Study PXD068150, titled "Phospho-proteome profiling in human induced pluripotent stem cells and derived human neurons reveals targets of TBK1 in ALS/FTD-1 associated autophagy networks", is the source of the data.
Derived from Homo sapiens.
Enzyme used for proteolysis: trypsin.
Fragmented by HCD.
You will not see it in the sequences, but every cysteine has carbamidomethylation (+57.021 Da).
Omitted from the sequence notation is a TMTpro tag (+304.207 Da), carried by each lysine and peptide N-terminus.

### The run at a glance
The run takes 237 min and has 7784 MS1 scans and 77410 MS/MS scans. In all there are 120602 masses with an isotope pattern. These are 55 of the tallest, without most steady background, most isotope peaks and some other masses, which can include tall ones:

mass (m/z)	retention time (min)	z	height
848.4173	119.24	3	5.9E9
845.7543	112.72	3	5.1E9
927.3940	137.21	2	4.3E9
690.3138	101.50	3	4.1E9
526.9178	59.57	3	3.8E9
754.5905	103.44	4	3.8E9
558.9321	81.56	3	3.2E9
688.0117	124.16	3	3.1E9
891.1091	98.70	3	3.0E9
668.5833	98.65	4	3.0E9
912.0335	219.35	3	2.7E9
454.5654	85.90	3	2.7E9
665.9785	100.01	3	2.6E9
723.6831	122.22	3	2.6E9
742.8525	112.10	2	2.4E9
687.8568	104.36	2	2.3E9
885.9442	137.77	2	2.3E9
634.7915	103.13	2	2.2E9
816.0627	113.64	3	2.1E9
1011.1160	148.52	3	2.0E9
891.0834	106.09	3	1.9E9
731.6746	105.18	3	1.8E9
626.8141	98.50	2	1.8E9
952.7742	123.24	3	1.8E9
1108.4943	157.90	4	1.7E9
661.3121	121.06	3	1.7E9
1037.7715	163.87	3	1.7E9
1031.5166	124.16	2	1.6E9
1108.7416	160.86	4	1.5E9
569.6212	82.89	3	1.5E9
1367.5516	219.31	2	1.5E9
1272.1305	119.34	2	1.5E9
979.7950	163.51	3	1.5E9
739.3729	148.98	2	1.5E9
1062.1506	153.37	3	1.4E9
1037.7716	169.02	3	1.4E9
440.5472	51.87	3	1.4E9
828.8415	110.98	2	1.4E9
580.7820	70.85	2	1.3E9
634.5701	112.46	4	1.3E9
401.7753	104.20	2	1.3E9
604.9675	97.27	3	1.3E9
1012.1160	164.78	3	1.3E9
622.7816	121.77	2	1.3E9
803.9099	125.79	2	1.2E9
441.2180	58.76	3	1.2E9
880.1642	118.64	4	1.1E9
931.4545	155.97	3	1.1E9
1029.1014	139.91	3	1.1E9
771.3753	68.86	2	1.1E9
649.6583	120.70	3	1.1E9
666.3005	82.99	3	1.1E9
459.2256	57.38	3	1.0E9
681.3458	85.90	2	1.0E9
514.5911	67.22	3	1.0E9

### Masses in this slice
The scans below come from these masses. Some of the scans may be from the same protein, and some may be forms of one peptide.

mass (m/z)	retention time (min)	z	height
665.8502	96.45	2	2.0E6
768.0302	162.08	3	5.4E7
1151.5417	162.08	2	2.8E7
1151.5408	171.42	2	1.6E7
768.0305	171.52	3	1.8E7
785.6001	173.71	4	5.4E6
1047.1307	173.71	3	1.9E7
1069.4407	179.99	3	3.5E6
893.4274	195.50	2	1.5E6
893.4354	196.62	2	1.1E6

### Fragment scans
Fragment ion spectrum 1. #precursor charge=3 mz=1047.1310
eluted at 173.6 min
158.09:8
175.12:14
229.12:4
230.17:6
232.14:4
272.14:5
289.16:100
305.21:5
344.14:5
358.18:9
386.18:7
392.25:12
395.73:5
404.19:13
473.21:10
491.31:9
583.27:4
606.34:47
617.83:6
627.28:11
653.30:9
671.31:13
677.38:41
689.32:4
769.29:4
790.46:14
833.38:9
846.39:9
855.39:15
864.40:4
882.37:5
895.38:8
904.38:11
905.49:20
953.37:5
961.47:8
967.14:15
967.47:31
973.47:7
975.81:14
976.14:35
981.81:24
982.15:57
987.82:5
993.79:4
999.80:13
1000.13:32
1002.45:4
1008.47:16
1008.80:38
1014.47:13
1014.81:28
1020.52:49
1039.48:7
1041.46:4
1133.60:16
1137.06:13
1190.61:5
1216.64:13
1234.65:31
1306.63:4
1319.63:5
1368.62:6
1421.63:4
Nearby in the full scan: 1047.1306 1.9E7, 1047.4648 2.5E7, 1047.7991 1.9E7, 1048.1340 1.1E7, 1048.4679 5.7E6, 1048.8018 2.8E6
Peak assignments: y1 (175.12) | y2 (232.14) | y3 (289.16) | y4 (404.19) | y7 (769.29) | y18(2+) (953.37) | b1 (392.25) | b2 (491.31) | b3 (606.34) | b4 (677.38) | b5 (790.46) | b6 (905.49) | b7 (1020.52) | b8 (1133.60) | b9 (1234.65) | y1-NH3 (158.09) | y3-NH3 (272.14) | y4-H2O (386.18) | y5-H2O (473.21) | y7-H3PO4 (671.31) | y18-H3PO4(2+) (904.38) | b9-H2O (1216.64) | b20-H3PO4(2+) (1137.06) | precursor-H3PO4(3+) (1014.47) | precursor-NH3(3+) (1041.46) | int. LD (229.12) | int. LDD (344.14) | int. PPSTAE (583.27) | intact tag (305.21) | precursor-H3PO4(3+) M+1 (1014.81)
Likeliest peptide: SVDALDDLTPPSTAESGSRS[Phospho]PT[Phospho]SN[Deamidated]GGR
Estimated confidence: 90%
From: Lipolysis-stimulated lipoprotein receptor (LSR, Q86X29)

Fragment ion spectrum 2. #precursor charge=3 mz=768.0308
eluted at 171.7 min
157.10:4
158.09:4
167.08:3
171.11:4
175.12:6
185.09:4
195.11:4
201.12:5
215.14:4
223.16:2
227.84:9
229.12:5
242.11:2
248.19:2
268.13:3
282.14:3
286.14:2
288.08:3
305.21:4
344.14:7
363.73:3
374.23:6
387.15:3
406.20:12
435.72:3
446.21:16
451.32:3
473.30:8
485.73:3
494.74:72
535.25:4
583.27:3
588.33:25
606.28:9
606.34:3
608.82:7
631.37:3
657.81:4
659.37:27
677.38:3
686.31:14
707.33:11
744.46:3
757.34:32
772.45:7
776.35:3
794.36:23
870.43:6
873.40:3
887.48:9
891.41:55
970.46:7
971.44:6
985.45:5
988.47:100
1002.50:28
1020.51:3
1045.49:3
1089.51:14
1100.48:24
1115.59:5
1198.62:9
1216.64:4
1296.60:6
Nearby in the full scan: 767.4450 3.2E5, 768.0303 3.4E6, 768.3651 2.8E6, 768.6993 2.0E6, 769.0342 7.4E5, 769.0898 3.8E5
Peak assignments: y1 (175.12) | y4 (406.20) | y5 (535.25) | y5(2+) (268.13) | y6 (606.28) | y7 (707.33) | y8 (794.36) | y9 (891.41) | y9(2+) (446.21) | y10 (988.47) | y10(2+) (494.74) | y11 (1089.51) | b3 (686.31) | b4 (757.34) | b5 (870.43) | b6 (985.45) | b7 (1100.48) | y1-NH3 (158.09) | y8-H2O (776.35) | y9-H2O (873.40) | y10-H2O (970.46) | y10-NH3 (971.44) | y10-H2O(2+) (485.73) | b2-H3PO4 (473.30) | b3-H3PO4 (588.33) | b4-H3PO4 (659.37) | b5-H3PO4 (772.45) | b6-H3PO4 (887.48) | b7-H3PO4 (1002.50) | b8-H3PO4 (1115.59) | b9-H3PO4 (1216.64) | b9-H2O (1296.60) | int. PS-CO (157.10) | int. PS-H2O (167.08) | int. PS (185.09) | int. PP (195.11) | int. LD-CO (201.12) | int. LT (215.14) | int. LD (229.12) | int. PPS (282.14) | int. VDA (286.14) | int. LDD (344.14) | int. PPSTAE (583.27) | intact tag (305.21)
Likeliest peptide: S[Phospho]VDALDDLTPPSTAESGSR
Estimated confidence: 99%
From: Lipolysis-stimulated lipoprotein receptor (LSR, Q86X29)

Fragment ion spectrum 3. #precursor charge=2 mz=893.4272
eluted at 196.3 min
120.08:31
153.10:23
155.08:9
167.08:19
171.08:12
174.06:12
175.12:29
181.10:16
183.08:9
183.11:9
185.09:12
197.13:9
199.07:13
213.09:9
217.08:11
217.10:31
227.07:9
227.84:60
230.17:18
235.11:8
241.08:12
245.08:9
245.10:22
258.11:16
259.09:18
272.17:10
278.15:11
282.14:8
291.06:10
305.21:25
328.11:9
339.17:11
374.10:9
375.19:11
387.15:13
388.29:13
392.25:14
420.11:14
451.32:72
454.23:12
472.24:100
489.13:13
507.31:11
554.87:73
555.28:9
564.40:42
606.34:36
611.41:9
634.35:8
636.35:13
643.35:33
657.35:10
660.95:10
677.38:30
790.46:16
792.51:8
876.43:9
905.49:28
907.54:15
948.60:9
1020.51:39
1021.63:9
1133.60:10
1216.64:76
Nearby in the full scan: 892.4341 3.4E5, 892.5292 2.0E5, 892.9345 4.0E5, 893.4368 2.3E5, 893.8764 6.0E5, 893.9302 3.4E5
Against scan 1, the neutral mass is about 1353.53 Da lighter. The peaks in common include that scan's b1, b3, b4, b5, b6, b7 and b8.
Peak assignments: y4 (375.19) | y5 (472.24) | b1 (392.25) | b3 (606.34) | b4 (677.38) | b5 (790.46) | b6 (905.49) | b7 (1020.51) | b8 (1133.60) | y5-H2O (454.23) | y6-H3PO4 (555.28) | b9-H3PO4 (1216.64) | int. PPS (282.14) | intact tag (305.21)
Likeliest peptide: SVDALDDLT[Phospho]PPSTA
Estimated confidence: 99%
From: Lipolysis-stimulated lipoprotein receptor (LSR, Q86X29)

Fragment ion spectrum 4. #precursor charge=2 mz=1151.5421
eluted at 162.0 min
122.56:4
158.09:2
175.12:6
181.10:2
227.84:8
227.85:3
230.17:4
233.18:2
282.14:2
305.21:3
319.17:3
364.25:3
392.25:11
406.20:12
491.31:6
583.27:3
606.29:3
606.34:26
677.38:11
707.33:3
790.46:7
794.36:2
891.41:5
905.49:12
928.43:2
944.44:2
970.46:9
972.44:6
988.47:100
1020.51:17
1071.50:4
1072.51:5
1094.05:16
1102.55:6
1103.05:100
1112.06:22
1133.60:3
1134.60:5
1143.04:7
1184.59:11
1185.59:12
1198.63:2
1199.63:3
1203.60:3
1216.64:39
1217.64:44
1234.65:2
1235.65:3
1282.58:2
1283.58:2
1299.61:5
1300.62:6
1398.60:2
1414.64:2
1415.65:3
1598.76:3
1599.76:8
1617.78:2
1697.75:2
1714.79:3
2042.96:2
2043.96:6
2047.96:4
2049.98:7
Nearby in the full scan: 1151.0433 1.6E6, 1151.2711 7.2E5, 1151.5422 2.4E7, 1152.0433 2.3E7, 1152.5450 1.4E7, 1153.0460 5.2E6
The same neutral mass as scan 2, at another charge, but 10 min earlier. A modification may sit on another residue here, which would move the fragments between the two sites. Shared peaks include scan 2's y1, y4, y6, y7, y8, y9 and y10.
Peak assignments: y1 (175.12) | y3 (319.17) | y4 (406.20) | y6 (606.29) | y7 (707.33) | y8 (794.36) | y9 (891.41) | y10 (988.47) | b1 (392.25) | b2 (491.31) | b3 (606.34) | b4 (677.38) | b5 (790.46) | b6 (905.49) | b7 (1020.51) | b8 (1133.60) | y1-NH3 (158.09) | y10-H2O (970.46) | y11-H3PO4 (1071.50) | y12-H3PO4 (1184.59) | y13-H3PO4 (1299.61) | y14-H3PO4 (1414.64) | y16-H3PO4 (1598.76) | b9-H3PO4 (1216.64) | a1 (364.25) | precursor-H3PO4(2+) (1102.55) | precursor-NH3(2+) (1143.04) | int. PPS (282.14) | int. PPSTAE (583.27) | intact tag (305.21) | y11-H3PO4 M+1 (1072.51) | b8 M+1 (1134.60) | y12-H3PO4 M+1 (1185.59) | b9-H3PO4 M+1 (1217.64) | y13-H3PO4 M+1 (1300.62) | y14-H3PO4 M+1 (1415.65)
Likeliest peptide: SVDALDDLT[Phospho]PPSTAESGSR
Estimated confidence: 99%
From: Lipolysis-stimulated lipoprotein receptor (LSR, Q86X29)

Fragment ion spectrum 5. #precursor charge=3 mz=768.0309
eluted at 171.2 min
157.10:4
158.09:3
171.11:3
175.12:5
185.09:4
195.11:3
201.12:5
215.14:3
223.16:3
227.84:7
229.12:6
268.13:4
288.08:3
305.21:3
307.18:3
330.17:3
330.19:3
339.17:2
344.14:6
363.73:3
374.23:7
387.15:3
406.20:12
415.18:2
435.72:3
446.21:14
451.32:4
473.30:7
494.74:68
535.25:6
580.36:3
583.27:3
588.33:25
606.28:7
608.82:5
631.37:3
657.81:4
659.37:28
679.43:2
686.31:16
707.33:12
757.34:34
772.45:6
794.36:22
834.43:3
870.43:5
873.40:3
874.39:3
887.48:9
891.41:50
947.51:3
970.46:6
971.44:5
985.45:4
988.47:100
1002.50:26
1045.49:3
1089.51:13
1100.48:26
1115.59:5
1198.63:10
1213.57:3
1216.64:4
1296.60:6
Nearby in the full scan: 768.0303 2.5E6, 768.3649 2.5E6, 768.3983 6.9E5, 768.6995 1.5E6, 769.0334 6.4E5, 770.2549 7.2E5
The same precursor as scan 2. The peaks in common include scan 2's y6, y7, y8, y9, y9(2+), y10, y10(2+) and y11.
Peak assignments: y1 (175.12) | y4 (406.20) | y5 (535.25) | y5(2+) (268.13) | y6 (606.28) | y7 (707.33) | y8 (794.36) | y9 (891.41) | y9(2+) (446.21) | y10 (988.47) | y10(2+) (494.74) | y11 (1089.51) | b3 (686.31) | b4 (757.34) | b5 (870.43) | b6 (985.45) | b7 (1100.48) | b8 (1213.57) | y1-NH3 (158.09) | y9-H2O (873.40) | y9-NH3 (874.39) | y10-H2O (970.46) | y10-NH3 (971.44) | b2-H3PO4 (473.30) | b3-H3PO4 (588.33) | b4-H3PO4 (659.37) | b5-H3PO4 (772.45) | b6-H3PO4 (887.48) | b7-H3PO4 (1002.50) | b8-H3PO4 (1115.59) | b9-H3PO4 (1216.64) | b9-H2O (1296.60) | int. PS-CO (157.10) | int. PS (185.09) | int. PP (195.11) | int. LD-CO (201.12) | int. LT (215.14) | int. LD (229.12) | int. DLT (330.17) | int. LDD (344.14) | int. DALD (415.18) | int. PPSTAE (583.27) | intact tag (305.21)
Likeliest peptide: S[Phospho]VDALDDLTPPSTAESGSR
Estimated confidence: 99%
From: Lipolysis-stimulated lipoprotein receptor (LSR, Q86X29)

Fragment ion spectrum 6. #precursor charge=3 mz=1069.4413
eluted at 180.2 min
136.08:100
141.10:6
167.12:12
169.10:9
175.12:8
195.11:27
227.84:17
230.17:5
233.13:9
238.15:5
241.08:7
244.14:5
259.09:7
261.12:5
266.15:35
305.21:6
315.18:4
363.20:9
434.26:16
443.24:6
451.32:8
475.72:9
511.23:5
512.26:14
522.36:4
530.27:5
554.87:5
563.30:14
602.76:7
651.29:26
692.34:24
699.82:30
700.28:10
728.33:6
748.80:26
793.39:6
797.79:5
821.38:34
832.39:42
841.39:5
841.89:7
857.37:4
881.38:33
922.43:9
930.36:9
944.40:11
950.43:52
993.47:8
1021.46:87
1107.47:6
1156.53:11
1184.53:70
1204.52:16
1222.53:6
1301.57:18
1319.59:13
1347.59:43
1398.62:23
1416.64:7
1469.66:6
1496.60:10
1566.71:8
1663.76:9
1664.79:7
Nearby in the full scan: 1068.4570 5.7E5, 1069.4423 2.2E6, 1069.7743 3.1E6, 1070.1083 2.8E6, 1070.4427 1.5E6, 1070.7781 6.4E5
Peak assignments: y1 (175.12) | y13(2+) (797.79) | y16(2+) (930.36) | b1 (434.26) | b2 (563.30) | b3 (692.34) | b4 (821.38) | b5 (950.43) | b6 (1021.46) | b7 (1184.53) | b8 (1347.59) | y2-H3PO4 (244.14) | y3-H3PO4 (315.18) | y4-H3PO4 (443.24) | y5-H3PO4 (530.27) | y12-H3PO4(2+) (700.28) | y13-H3PO4 (1496.60) | y13-H3PO4(2+) (748.80) | y16-H3PO4(2+) (881.38) | a4 (793.39) | a5 (922.43) | a6 (993.47) | a7 (1156.53) | a8 (1319.59) | int. PA-CO (141.10) | int. PP-CO (167.12) | int. PA (169.10) | int. PP (195.11) | int. YP-CO (233.13) | int. EE-H2O (241.08) | int. EE (259.09) | int. YP (261.12) | int. PPA (266.15) | int. PPAP (363.20) | immonium Y (136.08) | intact tag (305.21)
Likeliest peptide: EEEEEAYYPPAPPPYS[Phospho]ETDSQAS[Phospho]R
Estimated confidence: 35%
Lower-ranked matches: EEEEEAYYPPAPPPYSET[Phospho]DSQAS[Phospho]R (prob. 30%); EEEEEAYYPPAPPPY[Phospho]SETDSQAS[Phospho]R (prob. 30%)
The site of the modification is ambiguous.
From: Lipolysis-stimulated lipoprotein receptor (LSR, Q86X29)

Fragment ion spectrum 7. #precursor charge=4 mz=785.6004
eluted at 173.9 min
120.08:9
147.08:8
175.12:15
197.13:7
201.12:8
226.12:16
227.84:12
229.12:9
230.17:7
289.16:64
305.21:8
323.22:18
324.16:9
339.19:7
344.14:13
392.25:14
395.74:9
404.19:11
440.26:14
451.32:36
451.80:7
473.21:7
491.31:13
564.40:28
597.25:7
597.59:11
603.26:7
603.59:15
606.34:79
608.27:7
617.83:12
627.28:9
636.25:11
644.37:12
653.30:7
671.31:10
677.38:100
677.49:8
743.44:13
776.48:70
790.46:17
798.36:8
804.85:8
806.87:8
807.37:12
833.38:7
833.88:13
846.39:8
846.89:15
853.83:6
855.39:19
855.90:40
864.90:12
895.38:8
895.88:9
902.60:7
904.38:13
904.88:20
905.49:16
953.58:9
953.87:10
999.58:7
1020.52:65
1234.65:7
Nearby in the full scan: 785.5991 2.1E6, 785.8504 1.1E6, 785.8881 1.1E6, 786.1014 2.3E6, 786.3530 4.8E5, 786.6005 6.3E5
The same neutral mass as scan 1, in a different charge state and at about the same time. A modification may sit on another residue here, which would move the fragments between the two sites. Shared peaks include scan 1's b4, b5, b6, b7, b9, y1, y3 and y4.
Peak assignments: y1 (175.12) | y3 (289.16) | y4 (404.19) | b1 (392.25) | b2 (491.31) | b3 (606.34) | b4 (677.38) | b5 (790.46) | b6 (905.49) | b7 (1020.52) | b9 (1234.65) | y5-H2O (473.21) | y7-H2O (671.31) | y18-H3PO4(2+) (904.38) | int. LD-CO (201.12) | int. LD (229.12) | int. LDD (344.14) | intact tag (305.21) | y18-H3PO4(2+) M+1 (904.88)
Likeliest peptide: SVDALDDLTPPS[Phospho]TAES[Phospho]GSRSPTSN[Deamidated]GGR
Estimated confidence: 90%
From: Lipolysis-stimulated lipoprotein receptor (LSR, Q86X29)

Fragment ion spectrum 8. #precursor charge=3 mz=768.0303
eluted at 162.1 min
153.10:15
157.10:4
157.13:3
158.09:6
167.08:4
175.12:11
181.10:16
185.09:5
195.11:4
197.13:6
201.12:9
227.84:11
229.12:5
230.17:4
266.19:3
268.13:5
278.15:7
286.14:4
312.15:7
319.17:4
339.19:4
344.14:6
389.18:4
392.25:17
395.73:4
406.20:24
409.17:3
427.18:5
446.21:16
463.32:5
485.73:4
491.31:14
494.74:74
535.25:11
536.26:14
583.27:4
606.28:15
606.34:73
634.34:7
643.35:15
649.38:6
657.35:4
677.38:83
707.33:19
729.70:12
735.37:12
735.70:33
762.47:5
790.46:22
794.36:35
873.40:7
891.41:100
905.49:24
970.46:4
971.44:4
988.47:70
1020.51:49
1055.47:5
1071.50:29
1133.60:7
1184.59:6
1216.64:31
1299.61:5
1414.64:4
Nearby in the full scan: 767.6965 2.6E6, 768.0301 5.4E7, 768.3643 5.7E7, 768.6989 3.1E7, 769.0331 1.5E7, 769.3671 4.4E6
Same neutral mass as scan 4, in a different charge state and at about the same time. The peaks in common include scan 4's y1, y3, y4, y6, y7, y8, y9 and y10.
Peak assignments: y1 (175.12) | y3 (319.17) | y4 (406.20) | y5 (535.25) | y5(2+) (268.13) | y6 (606.28) | y7 (707.33) | y8 (794.36) | y9 (891.41) | y9(2+) (446.21) | y10 (988.47) | y10(2+) (494.74) | b1 (392.25) | b2 (491.31) | b3 (606.34) | b4 (677.38) | b5 (790.46) | b6 (905.49) | b7 (1020.51) | b8 (1133.60) | y1-NH3 (158.09) | y4-NH3 (389.18) | y9-H2O (873.40) | y10-H2O (970.46) | y10-NH3 (971.44) | y10-H2O(2+) (485.73) | y11-H3PO4 (1071.50) | y11-H3PO4(2+) (536.26) | y12-H3PO4 (1184.59) | y13-H3PO4 (1299.61) | y14-H3PO4 (1414.64) | b9-H3PO4 (1216.64) | a2 (463.32) | a4 (649.38) | a5 (762.47) | precursor-H3PO4(3+) (735.37) | int. PS-CO (157.10) | int. PS-H2O (167.08) | int. PS (185.09) | int. PP (195.11) | int. LD-CO (201.12) | int. LD (229.12) | int. VDA (286.14) | int. LDD (344.14) | int. PPSTAE (583.27)
Likeliest peptide: SVDALDDLT[Phospho]PPSTAESGSR
Estimated confidence: 99%
From: Lipolysis-stimulated lipoprotein receptor (LSR, Q86X29)

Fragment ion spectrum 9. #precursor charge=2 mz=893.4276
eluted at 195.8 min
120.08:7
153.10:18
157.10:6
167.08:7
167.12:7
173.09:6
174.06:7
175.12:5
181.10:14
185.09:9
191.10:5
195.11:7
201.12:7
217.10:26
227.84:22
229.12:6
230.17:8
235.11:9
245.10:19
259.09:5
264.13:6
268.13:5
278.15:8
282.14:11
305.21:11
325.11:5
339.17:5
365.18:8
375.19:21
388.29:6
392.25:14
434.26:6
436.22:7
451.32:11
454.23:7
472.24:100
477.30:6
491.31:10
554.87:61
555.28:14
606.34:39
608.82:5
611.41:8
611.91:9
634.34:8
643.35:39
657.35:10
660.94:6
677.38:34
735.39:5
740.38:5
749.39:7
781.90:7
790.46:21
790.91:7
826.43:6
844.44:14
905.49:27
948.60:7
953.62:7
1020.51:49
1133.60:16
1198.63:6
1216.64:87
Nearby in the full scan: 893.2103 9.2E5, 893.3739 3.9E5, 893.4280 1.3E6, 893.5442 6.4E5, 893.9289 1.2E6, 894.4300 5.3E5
Same precursor as scan 3. Recurring here: scan 3's b3, b4, b5, b6, b7, b8, y4 and y5.
Peak assignments: y2 (191.10) | y4 (375.19) | y5 (472.24) | b1 (392.25) | b2 (491.31) | b3 (606.34) | b4 (677.38) | b5 (790.46) | b6 (905.49) | b7 (1020.51) | b8 (1133.60) | y2-H2O (173.09) | y5-H2O (454.23) | y6-H3PO4 (555.28) | b9-H3PO4 (1216.64) | precursor-H3PO4(2+) (844.44) | int. PS-CO (157.10) | int. PS-H2O (167.08) | int. PP-CO (167.12) | int. PS (185.09) | int. PP (195.11) | int. LD-CO (201.12) | int. LD (229.12) | int. PPS-H2O (264.13) | int. PPS (282.14) | intact tag (305.21)
Likeliest peptide: SVDALDDLT[Phospho]PPSTA
Estimated confidence: 99%
From: Lipolysis-stimulated lipoprotein receptor (LSR, Q86X29)

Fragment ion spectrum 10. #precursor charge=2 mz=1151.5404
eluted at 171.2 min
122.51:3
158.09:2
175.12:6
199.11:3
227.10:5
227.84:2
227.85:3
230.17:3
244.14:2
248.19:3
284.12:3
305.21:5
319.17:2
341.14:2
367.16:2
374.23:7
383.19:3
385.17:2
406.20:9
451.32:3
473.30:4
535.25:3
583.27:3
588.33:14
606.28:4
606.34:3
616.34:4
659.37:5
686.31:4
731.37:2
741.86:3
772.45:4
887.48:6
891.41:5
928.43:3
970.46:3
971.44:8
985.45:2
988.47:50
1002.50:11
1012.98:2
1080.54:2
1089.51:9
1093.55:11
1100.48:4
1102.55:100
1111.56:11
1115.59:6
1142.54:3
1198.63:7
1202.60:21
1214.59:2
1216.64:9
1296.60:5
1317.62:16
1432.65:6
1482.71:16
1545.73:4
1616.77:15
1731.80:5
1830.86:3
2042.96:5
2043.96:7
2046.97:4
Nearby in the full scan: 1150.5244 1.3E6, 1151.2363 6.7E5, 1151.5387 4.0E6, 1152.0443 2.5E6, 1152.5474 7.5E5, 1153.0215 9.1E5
The same neutral mass as scan 8, in a different charge state, but 9 min later. A modification may sit on another residue here, which would move the fragments between the two sites. Recurring here: that scan's y1, y3, y4, y5, y6, y9 and y10.
Peak assignments: y1 (175.12) | y3 (319.17) | y4 (406.20) | y5 (535.25) | y6 (606.28) | y9 (891.41) | y10 (988.47) | y11 (1089.51) | y12 (1202.60) | y13 (1317.62) | y14 (1432.65) | y15 (1545.73) | y16 (1616.77) | y17 (1731.80) | y18 (1830.86) | b3 (686.31) | b6 (985.45) | b7 (1100.48) | y1-NH3 (158.09) | y2-H2O (244.14) | y10-H2O (970.46) | y10-NH3 (971.44) | b2-H3PO4 (473.30) | b3-H3PO4 (588.33) | b4-H3PO4 (659.37) | b5-H3PO4 (772.45) | b6-H3PO4 (887.48) | b7-H3PO4 (1002.50) | b8-H3PO4 (1115.59) | b9-H3PO4 (1216.64) | b9-H2O (1296.60) | precursor-H3PO4(2+) (1102.55) | precursor-H2O(2+) (1142.54) | int. TP (199.11) | int. TPPS (383.19) | int. PPSTAE (583.27) | intact tag (305.21)
Likeliest peptide: S[Phospho]VDALDDLTPPSTAESGSR
Estimated confidence: 99%
From: Lipolysis-stimulated lipoprotein receptor (LSR, Q86X29)

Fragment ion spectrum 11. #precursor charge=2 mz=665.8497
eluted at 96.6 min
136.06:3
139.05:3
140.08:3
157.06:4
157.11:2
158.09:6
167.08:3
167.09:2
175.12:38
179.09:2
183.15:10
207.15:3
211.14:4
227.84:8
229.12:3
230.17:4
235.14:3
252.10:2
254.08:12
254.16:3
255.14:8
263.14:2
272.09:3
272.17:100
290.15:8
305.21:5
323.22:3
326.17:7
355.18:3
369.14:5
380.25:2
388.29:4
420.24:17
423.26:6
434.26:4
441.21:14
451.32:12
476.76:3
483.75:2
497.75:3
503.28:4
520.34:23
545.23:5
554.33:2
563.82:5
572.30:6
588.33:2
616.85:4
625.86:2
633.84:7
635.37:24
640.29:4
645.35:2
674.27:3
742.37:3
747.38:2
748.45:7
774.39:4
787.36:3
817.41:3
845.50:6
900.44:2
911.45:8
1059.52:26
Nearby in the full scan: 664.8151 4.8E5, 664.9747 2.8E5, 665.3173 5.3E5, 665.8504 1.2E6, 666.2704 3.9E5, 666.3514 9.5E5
Peak assignments: y1 (175.12) | y2 (272.17) | y9 (911.45) | b1 (420.24) | b3 (588.33) | b4 (645.35) | b5 (774.39) | b8 (1059.52) | y1-H2O (157.11) | y1-NH3 (158.09) | y2-H2O (254.16) | y2-NH3 (255.14) | intact tag (305.21)
Likeliest peptide: DPAGEAVDPR
Estimated confidence: 99%
From: Zinc finger CCHC domain-containing protein 3 (ZCCHC3, Q9NUD5)

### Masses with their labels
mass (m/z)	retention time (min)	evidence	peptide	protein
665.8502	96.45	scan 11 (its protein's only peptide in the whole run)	DPAGEAVDPR	ZCCHC3 (rests on one peptide)
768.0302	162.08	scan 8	SVDALDDLT[Phospho]PPSTAESGSR	LSR
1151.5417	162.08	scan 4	SVDALDDLT[Phospho]PPSTAESGSR	LSR
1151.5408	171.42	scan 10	S[Phospho]VDALDDLTPPSTAESGSR	LSR
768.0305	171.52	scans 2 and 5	S[Phospho]VDALDDLTPPSTAESGSR	LSR
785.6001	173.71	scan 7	SVDALDDLTPPS[Phospho]TAES[Phospho]GSRSPTSN[Deamidated]GGR	LSR
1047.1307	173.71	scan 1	SVDALDDLTPPSTAESGSRS[Phospho]PT[Phospho]SN[Deamidated]GGR	LSR
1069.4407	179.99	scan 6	EEEEEAYYPPAPPPYS[Phospho]ETDSQAS[Phospho]R (site uncertain)	LSR
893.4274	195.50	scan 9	SVDALDDLT[Phospho]PPSTA	LSR
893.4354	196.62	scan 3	SVDALDDLT[Phospho]PPSTA	LSR

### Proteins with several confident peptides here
- Scans 1, 2, 3, 4, 5, 6, 7, 8, 9 and 10: 4 peptides of Lipolysis-stimulated lipoprotein receptor (LSR, Q86X29). These scans cover residues 493-519 and 609-632 of its 649 residues.